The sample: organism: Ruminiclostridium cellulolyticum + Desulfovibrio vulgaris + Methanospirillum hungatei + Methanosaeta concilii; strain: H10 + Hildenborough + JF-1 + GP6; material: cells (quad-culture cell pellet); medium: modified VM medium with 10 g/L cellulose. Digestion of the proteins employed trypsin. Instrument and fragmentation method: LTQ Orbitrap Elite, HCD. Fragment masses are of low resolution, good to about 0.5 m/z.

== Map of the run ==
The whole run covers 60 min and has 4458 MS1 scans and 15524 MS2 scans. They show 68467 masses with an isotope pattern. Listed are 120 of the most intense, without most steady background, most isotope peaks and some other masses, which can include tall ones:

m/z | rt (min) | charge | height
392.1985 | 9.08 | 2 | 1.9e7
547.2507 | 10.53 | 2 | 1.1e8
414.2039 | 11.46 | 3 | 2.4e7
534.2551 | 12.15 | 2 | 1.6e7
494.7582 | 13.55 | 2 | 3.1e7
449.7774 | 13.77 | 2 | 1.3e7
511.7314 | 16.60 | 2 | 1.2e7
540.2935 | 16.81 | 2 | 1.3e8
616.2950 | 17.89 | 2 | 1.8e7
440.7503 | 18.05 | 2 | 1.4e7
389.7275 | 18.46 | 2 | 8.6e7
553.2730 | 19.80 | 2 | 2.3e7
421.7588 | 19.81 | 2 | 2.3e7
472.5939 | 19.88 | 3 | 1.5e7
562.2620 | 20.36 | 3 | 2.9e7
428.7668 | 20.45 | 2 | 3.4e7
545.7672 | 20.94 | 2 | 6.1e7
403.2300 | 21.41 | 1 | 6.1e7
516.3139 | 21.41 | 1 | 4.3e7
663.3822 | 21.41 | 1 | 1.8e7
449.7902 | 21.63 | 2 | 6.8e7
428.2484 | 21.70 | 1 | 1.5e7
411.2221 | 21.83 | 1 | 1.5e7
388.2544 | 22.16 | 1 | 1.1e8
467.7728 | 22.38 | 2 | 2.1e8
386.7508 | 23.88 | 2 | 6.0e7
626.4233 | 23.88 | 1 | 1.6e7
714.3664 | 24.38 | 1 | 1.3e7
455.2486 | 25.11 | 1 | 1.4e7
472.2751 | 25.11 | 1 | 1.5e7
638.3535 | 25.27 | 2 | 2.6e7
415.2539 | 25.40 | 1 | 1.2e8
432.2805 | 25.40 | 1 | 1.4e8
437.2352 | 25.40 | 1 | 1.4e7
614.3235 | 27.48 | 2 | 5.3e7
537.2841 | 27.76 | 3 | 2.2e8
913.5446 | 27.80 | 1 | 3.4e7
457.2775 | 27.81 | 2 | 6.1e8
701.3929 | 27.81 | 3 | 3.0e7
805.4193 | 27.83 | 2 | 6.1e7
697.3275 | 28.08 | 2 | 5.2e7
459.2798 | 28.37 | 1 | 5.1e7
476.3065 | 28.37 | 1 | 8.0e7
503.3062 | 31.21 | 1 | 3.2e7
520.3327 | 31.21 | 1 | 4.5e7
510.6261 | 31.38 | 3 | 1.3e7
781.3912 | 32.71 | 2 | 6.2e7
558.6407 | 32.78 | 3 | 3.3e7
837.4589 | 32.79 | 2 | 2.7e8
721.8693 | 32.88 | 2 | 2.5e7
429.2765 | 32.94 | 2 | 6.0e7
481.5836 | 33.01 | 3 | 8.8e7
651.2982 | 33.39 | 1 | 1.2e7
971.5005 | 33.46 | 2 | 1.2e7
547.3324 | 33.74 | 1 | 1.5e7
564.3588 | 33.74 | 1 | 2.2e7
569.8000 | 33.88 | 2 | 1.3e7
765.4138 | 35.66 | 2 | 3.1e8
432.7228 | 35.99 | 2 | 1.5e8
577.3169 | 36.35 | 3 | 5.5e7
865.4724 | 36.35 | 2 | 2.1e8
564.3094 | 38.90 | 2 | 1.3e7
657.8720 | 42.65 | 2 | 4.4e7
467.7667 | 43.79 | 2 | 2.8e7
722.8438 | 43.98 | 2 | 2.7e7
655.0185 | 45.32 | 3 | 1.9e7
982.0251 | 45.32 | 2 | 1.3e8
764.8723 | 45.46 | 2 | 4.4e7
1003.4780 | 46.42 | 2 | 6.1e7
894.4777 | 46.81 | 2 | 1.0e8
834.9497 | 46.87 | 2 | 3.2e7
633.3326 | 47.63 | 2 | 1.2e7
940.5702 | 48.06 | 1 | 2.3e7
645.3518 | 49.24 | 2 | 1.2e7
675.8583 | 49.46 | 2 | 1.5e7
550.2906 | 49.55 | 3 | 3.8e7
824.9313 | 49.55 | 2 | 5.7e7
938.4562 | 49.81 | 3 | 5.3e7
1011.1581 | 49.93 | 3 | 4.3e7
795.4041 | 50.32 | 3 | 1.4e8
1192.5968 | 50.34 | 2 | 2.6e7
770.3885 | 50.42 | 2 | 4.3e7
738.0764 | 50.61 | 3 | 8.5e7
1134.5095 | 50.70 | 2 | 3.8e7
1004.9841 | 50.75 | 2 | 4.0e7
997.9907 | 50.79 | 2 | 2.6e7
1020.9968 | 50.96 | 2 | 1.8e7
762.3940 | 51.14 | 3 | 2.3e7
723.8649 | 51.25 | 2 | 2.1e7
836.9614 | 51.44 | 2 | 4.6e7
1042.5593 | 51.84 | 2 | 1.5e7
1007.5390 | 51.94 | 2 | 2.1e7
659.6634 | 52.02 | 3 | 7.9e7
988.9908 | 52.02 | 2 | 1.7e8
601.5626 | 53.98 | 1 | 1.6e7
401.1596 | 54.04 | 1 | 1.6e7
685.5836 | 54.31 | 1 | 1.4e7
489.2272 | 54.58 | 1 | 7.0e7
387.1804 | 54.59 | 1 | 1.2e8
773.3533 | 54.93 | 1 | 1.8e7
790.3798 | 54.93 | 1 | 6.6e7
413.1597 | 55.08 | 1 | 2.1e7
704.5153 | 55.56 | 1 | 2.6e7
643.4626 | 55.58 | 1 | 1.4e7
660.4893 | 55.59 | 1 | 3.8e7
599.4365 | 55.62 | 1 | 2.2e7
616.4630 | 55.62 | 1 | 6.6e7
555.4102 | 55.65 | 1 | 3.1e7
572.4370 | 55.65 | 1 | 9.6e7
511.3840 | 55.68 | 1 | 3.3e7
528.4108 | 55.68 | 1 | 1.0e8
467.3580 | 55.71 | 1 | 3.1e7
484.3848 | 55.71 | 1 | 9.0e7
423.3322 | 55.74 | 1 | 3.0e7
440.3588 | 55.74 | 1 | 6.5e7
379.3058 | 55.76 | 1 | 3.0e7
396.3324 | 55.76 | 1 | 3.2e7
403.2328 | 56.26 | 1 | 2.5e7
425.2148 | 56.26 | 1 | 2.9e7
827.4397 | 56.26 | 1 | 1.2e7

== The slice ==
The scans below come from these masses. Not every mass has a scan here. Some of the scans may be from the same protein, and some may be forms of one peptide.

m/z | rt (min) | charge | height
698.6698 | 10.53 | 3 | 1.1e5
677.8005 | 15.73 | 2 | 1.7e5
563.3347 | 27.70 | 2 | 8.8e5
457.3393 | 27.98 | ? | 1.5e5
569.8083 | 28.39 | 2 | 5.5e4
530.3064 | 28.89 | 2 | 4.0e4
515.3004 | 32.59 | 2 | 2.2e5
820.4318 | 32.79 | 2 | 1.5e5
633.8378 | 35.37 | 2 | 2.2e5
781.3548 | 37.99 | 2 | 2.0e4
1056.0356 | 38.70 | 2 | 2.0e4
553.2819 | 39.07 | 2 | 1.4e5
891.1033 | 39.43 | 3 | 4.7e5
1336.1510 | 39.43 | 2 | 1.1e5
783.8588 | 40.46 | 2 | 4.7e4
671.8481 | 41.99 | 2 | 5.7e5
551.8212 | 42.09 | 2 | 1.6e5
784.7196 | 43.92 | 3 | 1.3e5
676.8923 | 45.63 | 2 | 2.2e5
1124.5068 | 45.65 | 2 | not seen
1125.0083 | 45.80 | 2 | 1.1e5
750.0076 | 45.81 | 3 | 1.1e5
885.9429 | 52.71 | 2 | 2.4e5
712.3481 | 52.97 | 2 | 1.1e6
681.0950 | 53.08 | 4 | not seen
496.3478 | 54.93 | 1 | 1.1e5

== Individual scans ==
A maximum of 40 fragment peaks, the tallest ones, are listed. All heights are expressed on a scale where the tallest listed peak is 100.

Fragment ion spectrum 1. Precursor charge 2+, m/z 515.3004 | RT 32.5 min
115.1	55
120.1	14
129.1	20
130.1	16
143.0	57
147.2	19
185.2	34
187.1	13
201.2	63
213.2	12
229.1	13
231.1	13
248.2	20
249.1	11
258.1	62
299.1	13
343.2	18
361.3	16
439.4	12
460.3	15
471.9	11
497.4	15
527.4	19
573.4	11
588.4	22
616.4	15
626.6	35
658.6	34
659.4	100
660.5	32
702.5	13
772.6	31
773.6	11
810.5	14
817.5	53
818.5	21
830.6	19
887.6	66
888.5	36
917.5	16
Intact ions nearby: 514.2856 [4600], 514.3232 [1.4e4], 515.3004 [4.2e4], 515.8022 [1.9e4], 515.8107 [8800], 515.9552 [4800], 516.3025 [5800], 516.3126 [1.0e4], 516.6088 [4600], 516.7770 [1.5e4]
Fragment matches: y6 (659.4), y8 (887.6), b3 (258.1), b2 (143.0), a2 (115.1), y8 M+1 (888.5), y6 M+1 (660.5), y7 (772.6), y5 (588.4), y1-H2O (129.1), y2 (248.2), y1 (147.2), a4 or y3-H2O (343.2), y3 (361.3), y2-NH3 (231.1), y7 M+1 (773.6)
Candidate: AADIANILTK
Confidence: 99%
Protein: Flavoprotein (Ccel_3188, B8I0F2)

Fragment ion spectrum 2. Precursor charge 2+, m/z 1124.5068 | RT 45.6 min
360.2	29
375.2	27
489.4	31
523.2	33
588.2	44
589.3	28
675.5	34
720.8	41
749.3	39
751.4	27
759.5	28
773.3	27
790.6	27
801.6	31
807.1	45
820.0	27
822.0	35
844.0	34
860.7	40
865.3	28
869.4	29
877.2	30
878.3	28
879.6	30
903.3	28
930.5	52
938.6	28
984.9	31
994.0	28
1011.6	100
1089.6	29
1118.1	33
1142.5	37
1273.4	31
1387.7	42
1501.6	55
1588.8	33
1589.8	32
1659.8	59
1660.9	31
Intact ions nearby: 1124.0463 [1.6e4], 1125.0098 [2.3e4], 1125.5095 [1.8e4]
Fragment matches: y8 (1011.6), y14 (1659.8), y12 (1501.6), y5 (588.2), y11 (1387.7), y9 (1142.5), y13 (1588.8), y13 M+1 (1589.8), y14 M+1 (1660.9), y4 (489.4), y10 (1273.4), y3 (360.2), b10-NH3 (1089.6), y6 (751.4)
Candidate: TMENLASNNMMPYYVENVK
Confidence: 99%
Protein: LUD domain-containing protein (Ccel_2993, B8I8V5)

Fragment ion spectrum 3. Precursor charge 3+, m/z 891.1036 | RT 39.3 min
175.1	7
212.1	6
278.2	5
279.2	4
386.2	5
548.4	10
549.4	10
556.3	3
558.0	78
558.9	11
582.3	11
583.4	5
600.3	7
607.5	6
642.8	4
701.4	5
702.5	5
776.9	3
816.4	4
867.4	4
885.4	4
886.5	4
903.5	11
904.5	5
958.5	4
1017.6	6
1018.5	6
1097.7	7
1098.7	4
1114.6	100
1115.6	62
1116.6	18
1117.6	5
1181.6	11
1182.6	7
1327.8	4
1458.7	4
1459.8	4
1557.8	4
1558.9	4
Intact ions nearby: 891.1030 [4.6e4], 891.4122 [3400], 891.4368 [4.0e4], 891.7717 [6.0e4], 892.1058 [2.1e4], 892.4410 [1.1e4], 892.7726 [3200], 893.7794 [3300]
Fragment matches: y10 (1114.6), y10(2+) (558.0), y10 M+1 (1115.6), y8 or b9 (903.5), b11 (1181.6), b6-H2O (582.3), b6 (600.3), b11 M+1 (1182.6), y1 (175.1), y9 (1017.6), y11(2+) (607.5), b4 (386.2), y6 (702.5), b7 (701.4), y7 (816.4), b14 (1557.8), b13 M+1 (1459.8), b14 M+1 (1558.9), y12 (1327.8), b13 (1458.7)
Candidate: TGVQTLTTTYDYNVPNSNNNSLVR
Confidence: 99%
Protein: S-layer domain protein (Ccel_0289, B8I596)

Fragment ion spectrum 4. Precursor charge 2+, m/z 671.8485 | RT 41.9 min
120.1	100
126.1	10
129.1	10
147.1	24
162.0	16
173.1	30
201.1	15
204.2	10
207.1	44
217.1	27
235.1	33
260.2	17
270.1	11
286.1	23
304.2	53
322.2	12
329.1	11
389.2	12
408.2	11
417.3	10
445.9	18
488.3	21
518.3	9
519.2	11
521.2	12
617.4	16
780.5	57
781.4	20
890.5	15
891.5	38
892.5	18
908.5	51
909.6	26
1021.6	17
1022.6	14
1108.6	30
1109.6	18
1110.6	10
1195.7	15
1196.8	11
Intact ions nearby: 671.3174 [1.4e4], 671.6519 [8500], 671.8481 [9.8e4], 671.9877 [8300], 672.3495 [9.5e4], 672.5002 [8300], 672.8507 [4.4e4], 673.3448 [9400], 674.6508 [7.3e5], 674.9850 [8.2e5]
Fragment matches: y6 (780.5), b3-H2O (304.2), y7 (908.5), a2 (207.1), b2 (235.1), y9 (1108.6), b2-H2O (217.1), y7 M+1 (909.6), y1 (147.1), y4 (488.3), y6 M+1 (781.4), y9 M+1 (1109.6), y7-H2O(2+) (445.9), y2 (260.2), y8 (1021.6), y5 (617.4), y7-H2O (890.5), y10 (1195.7), b3 (322.2), y10 M+1 (1196.8), y1-H2O (129.1), b4-H2O (417.3)
Candidate: FSSIQYEDILK
Confidence: 99%
Protein: Nucleotide sugar dehydrogenase (Ccel_2807, B8I7N0)

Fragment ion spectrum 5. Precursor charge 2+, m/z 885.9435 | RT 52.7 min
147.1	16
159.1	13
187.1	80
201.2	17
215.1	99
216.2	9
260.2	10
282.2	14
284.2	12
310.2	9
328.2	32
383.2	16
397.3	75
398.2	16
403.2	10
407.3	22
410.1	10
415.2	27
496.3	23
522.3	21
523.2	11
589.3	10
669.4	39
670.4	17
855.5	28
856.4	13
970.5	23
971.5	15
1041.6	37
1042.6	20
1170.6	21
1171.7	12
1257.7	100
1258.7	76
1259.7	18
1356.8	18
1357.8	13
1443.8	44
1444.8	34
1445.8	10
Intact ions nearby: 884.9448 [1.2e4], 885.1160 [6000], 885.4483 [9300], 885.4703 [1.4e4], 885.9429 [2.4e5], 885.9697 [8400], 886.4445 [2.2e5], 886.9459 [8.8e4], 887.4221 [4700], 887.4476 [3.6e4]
Fragment matches: y11 (1257.7), b2 (215.1), a2 (187.1), y11 M+1 (1258.7), b4-H2O (397.3), y13 (1443.8), y5 (669.4), y9 (1041.6), y13 M+1 (1444.8), b3 (328.2), y7 (855.5), b4 (415.2), b5-H2O (496.3), y8 (970.5), y3 (407.3), y10 (1170.6), y4 (522.3), y9 M+1 (1042.6), y12 (1356.8), y5 M+1 (670.4), b4-H2O M+1 (398.2), y1 (147.1), y8 M+1 (971.5), y12 M+1 (1357.8), y7 M+1 (856.4), y10 M+1 (1171.7), y2 (260.2), b3-H2O (310.2)
Candidate: DVISVSEADSVFDFLK
Confidence: 99%
Protein: Transcriptional regulator, CarD family (Ccel_0340, B8I5Q9)

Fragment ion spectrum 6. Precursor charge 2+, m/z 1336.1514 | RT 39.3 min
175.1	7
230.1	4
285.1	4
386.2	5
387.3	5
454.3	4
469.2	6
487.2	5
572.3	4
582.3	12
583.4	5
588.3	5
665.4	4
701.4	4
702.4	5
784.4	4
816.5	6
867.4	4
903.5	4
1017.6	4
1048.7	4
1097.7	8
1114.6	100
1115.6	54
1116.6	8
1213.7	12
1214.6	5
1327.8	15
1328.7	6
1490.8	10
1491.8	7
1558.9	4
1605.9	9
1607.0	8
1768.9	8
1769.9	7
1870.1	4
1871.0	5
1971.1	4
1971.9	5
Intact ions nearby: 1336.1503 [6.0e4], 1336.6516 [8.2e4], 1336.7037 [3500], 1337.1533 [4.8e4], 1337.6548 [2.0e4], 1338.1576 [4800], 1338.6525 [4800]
The same neutral mass as scan 3, in a different charge state and at about the same time. The peaks in common include that scan's b4, b7, y1, y6, y7, y9 and y10.
Fragment matches: y10 (1114.6), y10 M+1 (1115.6), b6-H2O (582.3), y11 (1213.7), y13 (1490.8), y14 (1605.9), y14 M+1 (1607.0), y10-NH3 (1097.7), y1 (175.1), y13 M+1 (1491.8), y7 (816.5), b5-H2O (469.2), b4 (386.2), y11 M+1 (1214.6), y5 (588.3), b5 (487.2), y17 M+1 (1971.9), y16 M+1 (1871.0), y6 (702.4), y16 (1870.1), a3 (230.1), y17 (1971.1), b7 (701.4), b8-H2O (784.4), y9 (1017.6), a6 (572.3), b10-H2O (1048.7)
Candidate: TGVQTLTTTYDYNVPNSNNNSLVR
Confidence: 99%
Protein: S-layer domain protein (Ccel_0289, B8I596)

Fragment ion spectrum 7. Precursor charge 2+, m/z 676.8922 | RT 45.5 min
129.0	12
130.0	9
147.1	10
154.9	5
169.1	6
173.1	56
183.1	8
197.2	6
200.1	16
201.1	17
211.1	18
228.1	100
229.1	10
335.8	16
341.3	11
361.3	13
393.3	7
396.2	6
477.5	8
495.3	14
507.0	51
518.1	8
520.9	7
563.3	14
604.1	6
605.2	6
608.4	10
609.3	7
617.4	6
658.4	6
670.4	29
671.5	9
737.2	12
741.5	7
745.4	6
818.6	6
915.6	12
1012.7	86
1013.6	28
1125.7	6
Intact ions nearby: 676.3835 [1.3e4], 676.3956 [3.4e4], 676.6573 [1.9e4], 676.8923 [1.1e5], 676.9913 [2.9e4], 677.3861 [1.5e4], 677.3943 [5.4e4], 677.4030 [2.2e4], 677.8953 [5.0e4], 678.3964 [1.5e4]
Fragment matches: b2 (228.1), y9 (1012.7), y9(2+) (507.0), y9 M+1 (1013.6), b2-NH3 (211.1), a2 (200.1), y10(2+) (563.3), b5 (495.3), y8 (915.6), y1-H2O (129.0), b3 (341.3), y1 (147.1), b6 (608.4), b5-H2O (477.5), y5 (617.4), y6 (745.4), y10 (1125.7), b8-NH3 (818.6)
Candidate: INIPGIQVIEEK
Confidence: 99%
Protein: ABC transporter related (Ccel_2522, B8I685)

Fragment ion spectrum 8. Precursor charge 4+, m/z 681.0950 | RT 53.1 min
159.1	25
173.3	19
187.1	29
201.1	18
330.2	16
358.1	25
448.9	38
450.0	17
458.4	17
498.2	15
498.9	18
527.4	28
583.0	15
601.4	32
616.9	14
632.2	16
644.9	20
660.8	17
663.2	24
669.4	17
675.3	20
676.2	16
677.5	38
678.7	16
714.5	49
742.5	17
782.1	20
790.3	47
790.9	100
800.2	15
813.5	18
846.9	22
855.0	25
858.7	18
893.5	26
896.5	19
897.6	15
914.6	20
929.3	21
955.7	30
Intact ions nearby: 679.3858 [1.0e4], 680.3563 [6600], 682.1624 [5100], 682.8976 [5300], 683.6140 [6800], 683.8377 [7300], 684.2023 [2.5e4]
Fragment matches: b6 (714.5), y14(2+) (790.3), y12(2+) (677.5), b5 (601.4), y15(2+) (855.0), b6(2+) (358.1), b8 (914.6), b8-H2O (896.5), b7 (813.5), y5 (632.2)
Candidate: RAEPFIVTVEPETADSPLHFNSHK
Confidence: 90%
Protein: Transcriptional regulator, XRE family (Ccel_0495, B8I6I5)

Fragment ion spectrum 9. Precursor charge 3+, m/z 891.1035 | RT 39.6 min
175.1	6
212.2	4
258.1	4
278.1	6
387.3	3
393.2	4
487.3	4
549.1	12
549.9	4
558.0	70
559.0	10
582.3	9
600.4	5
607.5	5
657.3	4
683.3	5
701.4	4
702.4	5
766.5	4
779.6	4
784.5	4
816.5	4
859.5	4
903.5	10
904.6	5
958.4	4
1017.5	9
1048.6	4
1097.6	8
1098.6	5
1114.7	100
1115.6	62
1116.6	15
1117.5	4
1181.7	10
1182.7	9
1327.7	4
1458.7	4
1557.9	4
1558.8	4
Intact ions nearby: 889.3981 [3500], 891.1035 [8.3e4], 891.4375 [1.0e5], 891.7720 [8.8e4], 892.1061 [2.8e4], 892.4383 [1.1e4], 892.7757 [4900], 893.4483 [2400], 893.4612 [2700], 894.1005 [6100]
Same precursor as scan 3 and at about the same time. The peaks in common include scan 3's y1, y6, y7, y9, y10, y10(2+), y11(2+) and y12.
Fragment matches: y10 (1114.7), y10(2+) (558.0), y10 M+1 (1115.6), b11 (1181.7), y8 or b9 (903.5), b6-H2O (582.3), b11 M+1 (1182.7), y9 (1017.5), y10-NH3 (1097.6), y1 (175.1), b6 (600.4), y6 (702.4), y10-NH3 M+1 (1098.6), y11(2+) (607.5), b7-H2O (683.3), b14 (1557.9), b8-H2O (784.5), b7 (701.4), b10-H2O (1048.6), b14(2+) (779.6), b14 M+1 (1558.8), b5 (487.3), b3 (258.1), y7 (816.5), y12 (1327.7), b13 (1458.7), y3 (387.3)
Candidate: TGVQTLTTTYDYNVPNSNNNSLVR
Confidence: 99%
Protein: S-layer domain protein (Ccel_0289, B8I596)

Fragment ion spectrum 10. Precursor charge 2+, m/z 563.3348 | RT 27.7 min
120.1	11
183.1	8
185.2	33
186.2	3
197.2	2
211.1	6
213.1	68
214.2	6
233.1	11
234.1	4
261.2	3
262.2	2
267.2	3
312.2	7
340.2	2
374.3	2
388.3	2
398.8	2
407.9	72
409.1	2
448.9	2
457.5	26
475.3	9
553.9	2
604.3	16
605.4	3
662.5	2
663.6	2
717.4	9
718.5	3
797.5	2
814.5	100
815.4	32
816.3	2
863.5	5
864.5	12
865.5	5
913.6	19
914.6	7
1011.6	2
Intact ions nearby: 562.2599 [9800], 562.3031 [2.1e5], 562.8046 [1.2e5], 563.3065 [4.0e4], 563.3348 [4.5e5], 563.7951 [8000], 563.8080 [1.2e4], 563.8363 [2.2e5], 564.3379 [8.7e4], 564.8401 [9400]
Fragment matches: y7 (814.5), y7(2+) (407.9), b2 (213.1), a2 (185.2), y7 M+1 (815.4), y8(2+) (457.5), y8 (913.6), y5 (604.3), y6 (717.4), y4 (475.3), y8 M+1 (914.6), b3 (312.2), y6 M+1 (718.5), y5 M+1 (605.4), y7-NH3 (797.5), y3 (388.3)
Candidate: VIVPIESVNR
Confidence: 99%
Protein: Amino acid transporter-like protein (Ccel_0699, B8I7S1)

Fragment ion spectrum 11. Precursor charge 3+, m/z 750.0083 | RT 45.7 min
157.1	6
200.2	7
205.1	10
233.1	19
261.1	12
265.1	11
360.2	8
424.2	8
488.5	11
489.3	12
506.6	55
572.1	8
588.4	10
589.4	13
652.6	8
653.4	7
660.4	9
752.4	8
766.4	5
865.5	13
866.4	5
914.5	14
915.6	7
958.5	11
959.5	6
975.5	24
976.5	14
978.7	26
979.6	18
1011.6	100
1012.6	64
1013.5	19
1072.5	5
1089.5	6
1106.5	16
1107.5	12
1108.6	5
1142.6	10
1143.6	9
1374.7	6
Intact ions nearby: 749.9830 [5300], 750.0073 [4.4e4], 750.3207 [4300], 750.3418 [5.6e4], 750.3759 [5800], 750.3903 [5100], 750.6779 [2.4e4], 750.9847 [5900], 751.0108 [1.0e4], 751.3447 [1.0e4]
Same neutral mass as scan 2, in a different charge state and at about the same time. Shared peaks include that scan's y3, y4, y5, y8 and y9.
Fragment matches: y8 (1011.6), y8 M+1 (1012.6), y8(2+) (506.6), b9 (975.5), b2 (233.1), b10 (1106.5), y7 (914.5), b9 M+1 (976.5), b5 (589.4), y4 (489.3), b10 M+1 (1107.5), b9(2+) (488.5), a2 (205.1), y5 (588.4), y9 (1142.6), b6 (660.4), y3 (360.2), y9(2+) (572.1), y7 M+1 (915.6), b10-NH3 (1089.5)
Candidate: TMENLASNNMMPYYVENVK
Confidence: 99%
Protein: LUD domain-containing protein (Ccel_2993, B8I8V5)

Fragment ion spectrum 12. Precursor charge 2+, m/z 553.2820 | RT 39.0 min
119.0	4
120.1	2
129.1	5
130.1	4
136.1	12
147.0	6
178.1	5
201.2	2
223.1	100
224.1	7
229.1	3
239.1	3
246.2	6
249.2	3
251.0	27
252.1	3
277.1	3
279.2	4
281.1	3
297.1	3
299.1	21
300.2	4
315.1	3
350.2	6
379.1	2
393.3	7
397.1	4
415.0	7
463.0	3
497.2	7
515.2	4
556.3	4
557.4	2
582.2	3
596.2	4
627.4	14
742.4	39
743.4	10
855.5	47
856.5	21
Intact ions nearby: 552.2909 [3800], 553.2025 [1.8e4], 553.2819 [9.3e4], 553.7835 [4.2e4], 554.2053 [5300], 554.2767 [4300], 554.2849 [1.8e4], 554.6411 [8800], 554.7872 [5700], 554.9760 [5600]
Fragment matches: a2 (223.1), y7 (855.5), y6 (742.4), b2 (251.0), y7 M+1 (856.5), y5 (627.4), Y immonium (136.1), y6 M+1 (743.4), y3 (393.3), y1 (147.0), y2 (246.2), y1-H2O (129.1), y4 (556.3), y2-NH3 (229.1)
Candidate: SYIDAYFVK
Confidence: 99%
Protein: Uncharacterized protein (Ccel_2975, B8I8T7)

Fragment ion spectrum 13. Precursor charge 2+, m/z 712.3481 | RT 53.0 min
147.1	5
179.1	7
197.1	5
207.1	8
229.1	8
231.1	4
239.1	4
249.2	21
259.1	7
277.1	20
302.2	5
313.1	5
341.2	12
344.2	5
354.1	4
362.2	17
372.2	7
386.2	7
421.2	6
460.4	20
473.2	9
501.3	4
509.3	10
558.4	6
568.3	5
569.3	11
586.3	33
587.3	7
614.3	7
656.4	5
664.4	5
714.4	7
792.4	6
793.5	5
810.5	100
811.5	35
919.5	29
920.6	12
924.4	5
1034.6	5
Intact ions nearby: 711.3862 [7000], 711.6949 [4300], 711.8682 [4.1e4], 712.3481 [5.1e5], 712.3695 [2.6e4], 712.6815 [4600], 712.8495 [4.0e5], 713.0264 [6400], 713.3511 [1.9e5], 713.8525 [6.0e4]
Fragment matches: none
Candidate: unidentified

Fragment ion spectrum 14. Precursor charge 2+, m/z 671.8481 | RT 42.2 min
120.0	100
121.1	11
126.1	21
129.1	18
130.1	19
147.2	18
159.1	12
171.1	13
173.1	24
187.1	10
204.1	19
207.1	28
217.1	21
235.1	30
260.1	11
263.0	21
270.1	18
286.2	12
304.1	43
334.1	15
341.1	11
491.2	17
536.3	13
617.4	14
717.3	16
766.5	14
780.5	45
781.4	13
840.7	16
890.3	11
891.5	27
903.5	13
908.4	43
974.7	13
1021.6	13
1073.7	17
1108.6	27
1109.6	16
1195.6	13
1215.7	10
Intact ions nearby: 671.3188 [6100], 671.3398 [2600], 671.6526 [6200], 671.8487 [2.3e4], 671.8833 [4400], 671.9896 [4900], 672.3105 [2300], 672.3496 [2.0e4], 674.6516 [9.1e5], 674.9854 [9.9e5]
Same precursor as scan 4 and at about the same time. The peaks in common include that scan's y1, y2, y5, y6, y7, y8, y9 and y10.
Fragment matches: y6 (780.5), b3-H2O (304.1), y7 (908.4), b2 (235.1), a2 (207.1), y9 (1108.6), y7-NH3 (891.5), b2-H2O (217.1), y1-NH3 (130.1), y1-H2O (129.1), y1 (147.2), y9 M+1 (1109.6), y5 (617.4), y6 M+1 (781.4), y10 (1195.6), y8 (1021.6), y2 (260.1)
Candidate: FSSIQYEDILK
Confidence: 99%
Protein: Nucleotide sugar dehydrogenase (Ccel_2807, B8I7N0)

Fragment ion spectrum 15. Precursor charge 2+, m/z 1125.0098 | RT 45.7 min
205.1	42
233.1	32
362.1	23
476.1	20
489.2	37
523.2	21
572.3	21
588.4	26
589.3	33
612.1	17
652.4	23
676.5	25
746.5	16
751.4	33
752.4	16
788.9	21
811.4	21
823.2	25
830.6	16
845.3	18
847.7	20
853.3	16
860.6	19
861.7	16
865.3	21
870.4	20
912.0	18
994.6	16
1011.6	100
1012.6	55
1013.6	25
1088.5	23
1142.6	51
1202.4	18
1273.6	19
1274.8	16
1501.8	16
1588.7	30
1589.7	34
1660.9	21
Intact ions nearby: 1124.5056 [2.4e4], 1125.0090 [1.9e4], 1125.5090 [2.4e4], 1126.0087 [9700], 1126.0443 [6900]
Fragment matches: y8 (1011.6), y8 M+1 (1012.6), y9 (1142.6), a2 (205.1), y4 (489.2), y13 M+1 (1589.7), b5 (589.3), y6 (751.4), b2 (233.1), y13 (1588.7), y5 (588.4), b10-H2O (1088.5), b3 (362.1), b4 (476.1), y10 (1273.6), y10 M+1 (1274.8), y14(2+) (830.6), y6 M+1 (752.4), y12 (1501.8)
Candidate: TMENLASNNMMPYYVENVK selected as M+1
Confidence: 99%
Protein: LUD domain-containing protein (Ccel_2993, B8I8V5)

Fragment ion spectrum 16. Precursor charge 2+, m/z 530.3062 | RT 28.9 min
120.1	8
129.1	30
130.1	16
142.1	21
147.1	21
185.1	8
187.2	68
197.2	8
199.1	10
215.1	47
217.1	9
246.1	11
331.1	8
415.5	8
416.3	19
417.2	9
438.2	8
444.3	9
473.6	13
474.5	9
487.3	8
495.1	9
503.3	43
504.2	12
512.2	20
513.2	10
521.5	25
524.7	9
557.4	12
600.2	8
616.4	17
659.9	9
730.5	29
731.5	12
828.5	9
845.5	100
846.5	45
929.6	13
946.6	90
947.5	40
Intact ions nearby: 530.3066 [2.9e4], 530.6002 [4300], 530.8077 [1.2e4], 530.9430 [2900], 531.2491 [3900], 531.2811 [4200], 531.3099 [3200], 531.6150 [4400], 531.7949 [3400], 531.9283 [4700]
Fragment matches: y8 (845.5), y9 (946.6), a2 (187.2), b2 (215.1), y8 M+1 (846.5), y5 (503.3), y9 M+1 (947.5), y1-H2O (129.1), y7 (730.5), prec-H2O(2+) (521.5), y1 (147.1), y4 (416.3), y6 (616.4), b5 (557.4), y5 M+1 (504.2), y7 M+1 (731.5), y2 (246.1), b4 (444.3), y8-NH3 (828.5), b2-H2O (197.2)
Candidate: ITDNISGLVK
Confidence: 99%
Protein: Flagellar hook-length control protein-like C-terminal domain-containing protein (Ccel_0718, B8I7U0)

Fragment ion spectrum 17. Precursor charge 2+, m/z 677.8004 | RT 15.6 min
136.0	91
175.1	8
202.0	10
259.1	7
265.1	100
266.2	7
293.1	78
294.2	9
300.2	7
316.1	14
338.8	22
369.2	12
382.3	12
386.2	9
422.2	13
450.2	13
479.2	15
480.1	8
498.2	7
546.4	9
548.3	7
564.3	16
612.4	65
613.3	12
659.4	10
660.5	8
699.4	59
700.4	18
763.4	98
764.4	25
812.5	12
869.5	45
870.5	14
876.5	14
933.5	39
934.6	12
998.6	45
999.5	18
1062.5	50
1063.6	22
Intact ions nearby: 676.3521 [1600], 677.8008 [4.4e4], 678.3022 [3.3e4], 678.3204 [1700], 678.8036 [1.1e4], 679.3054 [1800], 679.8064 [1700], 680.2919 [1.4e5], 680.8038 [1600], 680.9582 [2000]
Fragment matches: a2 (265.1), y6 (763.4), b2 (293.1), y9 (1062.5), y8 (933.5), y6 M+1 (764.4), y9 M+1 (1063.6), y5(2+) (338.8), a5 (564.3), b4 (479.2), y7 (876.5), b3 (422.2), y3 (450.2), y8 M+1 (934.6), y6(2+) (382.3), y5-NH3 (659.4), y1 (175.1)
Candidate: YEEGLSPEQM(ox)R
Confidence: 99%
Protein: LUD domain-containing protein (Ccel_2993, B8I8V5)

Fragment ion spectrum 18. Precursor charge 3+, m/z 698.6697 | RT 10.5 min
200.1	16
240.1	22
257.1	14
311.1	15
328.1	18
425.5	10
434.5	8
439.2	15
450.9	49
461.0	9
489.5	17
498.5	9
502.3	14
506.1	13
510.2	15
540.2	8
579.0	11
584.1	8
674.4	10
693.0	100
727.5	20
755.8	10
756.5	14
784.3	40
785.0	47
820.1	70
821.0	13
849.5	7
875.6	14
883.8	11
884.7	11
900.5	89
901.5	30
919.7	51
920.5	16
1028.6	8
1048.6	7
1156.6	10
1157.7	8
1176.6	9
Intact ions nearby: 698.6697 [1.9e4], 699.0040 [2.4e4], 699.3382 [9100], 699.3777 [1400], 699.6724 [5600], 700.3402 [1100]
Fragment matches: prec-H2O(3+) (693.0), y9 (900.5), y18(2+) (820.1), y20(2+) (919.7), y9(2+) (450.9), y17(2+) (784.3), y9 M+1 (901.5), b2-NH3 (240.1), y15(2+) (727.5), b3 (328.1), b11-H2O(2+) (489.5), b5-NH3 (510.2), b4-NH3 (439.2), b3-NH3 (311.1), y5 (502.3), b2 (257.1), y12(2+) (579.0), y19(2+) (883.8), y12 (1156.6), y16(2+) (755.8), y7 (674.4), b11(2+) (498.5), y12 M+1 (1157.7), y10 (1028.6), b9(2+) (434.5), b9-H2O (849.5), b12-H2O (1048.6)
Candidate: QQAQAGGPEAGAQPEGDAGARK
Confidence: 99%
Protein: Chaperone protein DnaK (dnaK, Q72DW8, Nitratidesulfovibrio vulgaris)

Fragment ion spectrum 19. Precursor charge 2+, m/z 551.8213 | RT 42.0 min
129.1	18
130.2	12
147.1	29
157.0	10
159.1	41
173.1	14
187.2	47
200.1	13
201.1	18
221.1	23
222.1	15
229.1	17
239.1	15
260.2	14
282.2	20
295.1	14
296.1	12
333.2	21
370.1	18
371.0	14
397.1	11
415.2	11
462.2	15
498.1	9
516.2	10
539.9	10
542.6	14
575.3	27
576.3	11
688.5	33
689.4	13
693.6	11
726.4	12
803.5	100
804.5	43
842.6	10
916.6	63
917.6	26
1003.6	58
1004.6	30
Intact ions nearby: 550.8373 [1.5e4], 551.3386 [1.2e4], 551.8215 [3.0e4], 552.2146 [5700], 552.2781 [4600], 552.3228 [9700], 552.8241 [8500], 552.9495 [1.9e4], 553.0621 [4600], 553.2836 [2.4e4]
Fragment matches: y7 (803.5), y8 (916.6), y9 (1003.6), b2 (187.2), y7 M+1 (804.5), a2 (159.1), y6 (688.5), y9 M+1 (1004.6), y1 (147.1), y5 (575.3), y8 M+1 (917.6), y3 (333.2), b3-H2O (282.2), y1-H2O (129.1), y2-NH3 (229.1), y4 (462.2), y6 M+1 (689.4), b4-H2O (397.1), y5 M+1 (576.3), b4 (415.2)
Candidate: VSIDLLESVK
Confidence: 99%
Protein: Hydrogenase assembly chaperone hypC/hupF (Ccel_0463, B8I6F3)

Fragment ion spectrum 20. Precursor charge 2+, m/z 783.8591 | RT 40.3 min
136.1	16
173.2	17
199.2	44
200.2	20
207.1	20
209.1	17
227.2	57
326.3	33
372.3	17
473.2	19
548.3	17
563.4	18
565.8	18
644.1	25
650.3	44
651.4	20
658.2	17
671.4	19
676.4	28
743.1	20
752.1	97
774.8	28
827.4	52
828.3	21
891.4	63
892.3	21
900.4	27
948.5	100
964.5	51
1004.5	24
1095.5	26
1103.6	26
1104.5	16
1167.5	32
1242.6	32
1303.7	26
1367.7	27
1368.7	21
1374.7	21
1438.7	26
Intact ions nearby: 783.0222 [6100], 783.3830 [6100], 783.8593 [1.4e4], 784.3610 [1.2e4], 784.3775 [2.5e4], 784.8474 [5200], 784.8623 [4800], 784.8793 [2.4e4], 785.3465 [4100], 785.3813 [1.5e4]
Fragment matches: none
Candidate: no peptide assigned

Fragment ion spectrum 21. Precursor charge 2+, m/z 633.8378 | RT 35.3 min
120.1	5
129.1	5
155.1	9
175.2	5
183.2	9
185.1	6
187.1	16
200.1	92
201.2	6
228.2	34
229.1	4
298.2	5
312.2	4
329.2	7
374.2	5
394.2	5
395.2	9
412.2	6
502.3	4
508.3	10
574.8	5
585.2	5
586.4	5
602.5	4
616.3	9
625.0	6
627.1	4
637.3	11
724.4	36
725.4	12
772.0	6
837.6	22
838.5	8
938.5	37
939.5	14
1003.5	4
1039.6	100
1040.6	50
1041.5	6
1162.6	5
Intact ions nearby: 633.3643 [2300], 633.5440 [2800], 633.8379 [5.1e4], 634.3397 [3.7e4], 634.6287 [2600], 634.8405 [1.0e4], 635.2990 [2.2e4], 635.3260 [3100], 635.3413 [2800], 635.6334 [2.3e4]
Fragment matches: y9 (1039.6), a2 (200.1), y9 M+1 (1040.6), y8 (938.5), y6 (724.4), b2 (228.2), y7 (837.6), y8 M+1 (939.5), y6 M+1 (725.4), y5 (637.3), y4 (508.3), y3 (395.2), y7 M+1 (838.5), b3 (329.2), prec-H2O(2+) (625.0), b4-H2O (412.2), y1 (175.2), b3-NH3 (312.2)
Candidate: NITTLSELGYR
Confidence: 99%
Protein: Flavoprotein (Ccel_3188, B8I0F2)

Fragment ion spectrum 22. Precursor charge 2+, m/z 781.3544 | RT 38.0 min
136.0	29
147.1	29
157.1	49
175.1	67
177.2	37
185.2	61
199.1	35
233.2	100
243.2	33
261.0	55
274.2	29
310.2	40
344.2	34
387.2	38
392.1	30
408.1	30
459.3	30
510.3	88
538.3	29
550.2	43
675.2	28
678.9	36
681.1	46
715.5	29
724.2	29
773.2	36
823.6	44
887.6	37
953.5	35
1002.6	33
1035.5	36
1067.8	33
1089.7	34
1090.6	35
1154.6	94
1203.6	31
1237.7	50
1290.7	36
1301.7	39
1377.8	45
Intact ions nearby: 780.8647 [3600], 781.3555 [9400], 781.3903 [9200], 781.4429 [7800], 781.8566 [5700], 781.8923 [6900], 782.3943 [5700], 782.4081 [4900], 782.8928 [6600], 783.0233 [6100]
Fragment matches: a2 (233.2), y9 (1154.6), y1 (175.1), b2 (261.0), y1-H2O (157.1), y6 (823.6), y4 (550.2), y10 (1301.7), y3 (387.2), b2-H2O (243.2), y8 (1067.8), b3 (408.1), Y immonium (136.0), y2 (274.2)
Candidate: M(ox)IM(ox)SDESWYIVR
Confidence: 99%
Protein: Transcription termination/antitermination protein NusG (nusG, B8I5B4)

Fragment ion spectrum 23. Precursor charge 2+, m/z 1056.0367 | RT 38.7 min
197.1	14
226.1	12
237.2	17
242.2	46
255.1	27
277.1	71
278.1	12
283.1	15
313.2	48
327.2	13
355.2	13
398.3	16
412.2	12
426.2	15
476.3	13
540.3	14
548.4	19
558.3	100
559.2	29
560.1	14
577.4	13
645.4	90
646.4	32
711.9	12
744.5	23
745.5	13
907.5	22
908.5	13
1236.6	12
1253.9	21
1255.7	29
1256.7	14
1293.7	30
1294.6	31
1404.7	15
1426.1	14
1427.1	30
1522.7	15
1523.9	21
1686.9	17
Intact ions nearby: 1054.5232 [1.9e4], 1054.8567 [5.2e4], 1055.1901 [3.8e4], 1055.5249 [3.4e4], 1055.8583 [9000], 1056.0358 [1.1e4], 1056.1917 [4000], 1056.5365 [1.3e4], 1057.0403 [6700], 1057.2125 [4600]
Fragment matches: y5 (558.3), y6 (645.4), b3 (242.2), y6 M+1 (646.4), y12 (1293.7), y5 M+1 (559.2), y7 (744.5), y8 (907.5), a5 (398.3), y13-NH3 (1404.7), y14 (1522.7), b5 (426.2), y5-H2O (540.3), y7 M+1 (745.5), a4 (327.2), y8 M+1 (908.5), b4 (355.2), y11 (1236.6)
Candidate: LGALAYTQGTDIYVSPGQEK
Confidence: 99%
Protein: Uncharacterized protein (Ccel_1975, B8I3I0)

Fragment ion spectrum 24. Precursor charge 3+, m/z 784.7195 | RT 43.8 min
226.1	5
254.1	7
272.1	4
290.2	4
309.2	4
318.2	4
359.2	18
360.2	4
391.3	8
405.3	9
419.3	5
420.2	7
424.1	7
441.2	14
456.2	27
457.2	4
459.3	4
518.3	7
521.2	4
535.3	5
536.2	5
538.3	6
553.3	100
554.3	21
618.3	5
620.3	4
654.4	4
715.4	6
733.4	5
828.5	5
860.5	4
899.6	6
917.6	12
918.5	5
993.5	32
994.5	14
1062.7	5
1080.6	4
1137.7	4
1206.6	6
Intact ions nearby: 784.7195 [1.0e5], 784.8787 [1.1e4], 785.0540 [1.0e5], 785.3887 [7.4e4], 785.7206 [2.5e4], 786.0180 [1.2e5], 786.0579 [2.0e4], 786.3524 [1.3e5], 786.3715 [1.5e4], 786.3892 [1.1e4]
Fragment matches: none
Candidate: unknown

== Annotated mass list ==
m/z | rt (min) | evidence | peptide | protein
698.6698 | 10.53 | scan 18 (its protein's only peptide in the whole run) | QQAQAGGPEAGAQPEGDAGARK | dnaK (rests on one peptide)
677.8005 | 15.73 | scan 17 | YEEGLSPEQM(ox)R | LUD domain-containing protein (B8I8V5)
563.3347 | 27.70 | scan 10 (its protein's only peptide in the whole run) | VIVPIESVNR | Amino acid transporter-like protein (B8I7S1) (rests on one peptide)
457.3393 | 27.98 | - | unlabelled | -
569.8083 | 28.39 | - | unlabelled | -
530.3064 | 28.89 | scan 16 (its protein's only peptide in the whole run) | ITDNISGLVK | Flagellar hook-length control protein-like C-terminal domain-containing protein (B8I7U0) (rests on one peptide)
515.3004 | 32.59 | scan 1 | AADIANILTK | Flavoprotein (B8I0F2)
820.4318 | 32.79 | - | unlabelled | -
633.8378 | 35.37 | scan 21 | NITTLSELGYR | Flavoprotein (B8I0F2)
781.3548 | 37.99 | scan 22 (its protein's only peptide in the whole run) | M(ox)IM(ox)SDESWYIVR | nusG (rests on one peptide)
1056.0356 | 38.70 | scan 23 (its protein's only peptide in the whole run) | LGALAYTQGTDIYVSPGQEK | Uncharacterized protein (B8I3I0) (rests on one peptide)
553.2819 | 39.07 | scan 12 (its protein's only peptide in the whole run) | SYIDAYFVK | Uncharacterized protein (B8I8T7) (rests on one peptide)
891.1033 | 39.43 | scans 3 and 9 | TGVQTLTTTYDYNVPNSNNNSLVR | S-layer domain protein (B8I596)
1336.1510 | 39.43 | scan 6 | TGVQTLTTTYDYNVPNSNNNSLVR | S-layer domain protein (B8I596)
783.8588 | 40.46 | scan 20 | unlabelled | -
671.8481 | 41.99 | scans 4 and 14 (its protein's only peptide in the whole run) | FSSIQYEDILK | Nucleotide sugar dehydrogenase (B8I7N0) (rests on one peptide)
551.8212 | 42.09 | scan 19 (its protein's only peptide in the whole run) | VSIDLLESVK | Hydrogenase assembly chaperone hypC/hupF (B8I6F3) (rests on one peptide)
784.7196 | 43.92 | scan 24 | unlabelled | -
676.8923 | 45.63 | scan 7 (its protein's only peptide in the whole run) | INIPGIQVIEEK | ABC transporter related (B8I685) (rests on one peptide)
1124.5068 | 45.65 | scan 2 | TMENLASNNMMPYYVENVK | LUD domain-containing protein (B8I8V5)
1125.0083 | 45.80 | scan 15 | TMENLASNNMMPYYVENVK selected as M+1 | LUD domain-containing protein (B8I8V5)
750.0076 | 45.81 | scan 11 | TMENLASNNMMPYYVENVK | LUD domain-containing protein (B8I8V5)
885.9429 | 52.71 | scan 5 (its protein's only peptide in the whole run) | DVISVSEADSVFDFLK | Transcriptional regulator, CarD family (B8I5Q9) (rests on one peptide)
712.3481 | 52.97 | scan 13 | unlabelled | -
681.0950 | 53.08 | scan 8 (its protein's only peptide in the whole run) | RAEPFIVTVEPETADSPLHFNSHK | Transcriptional regulator, XRE family (B8I6I5) (rests on one peptide)
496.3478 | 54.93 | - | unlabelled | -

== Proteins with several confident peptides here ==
- Scans 1 and 21: 2 peptides of Flavoprotein (Ccel_3188, B8I0F2). These scans cover residues 17-26 and 134-144 of its 178 residues.
- Scans 2, 11, 15 and 17: 2 peptides of LUD domain-containing protein (Ccel_2993, B8I8V5). These scans cover residues 16-34 and 78-88 of its 224 residues.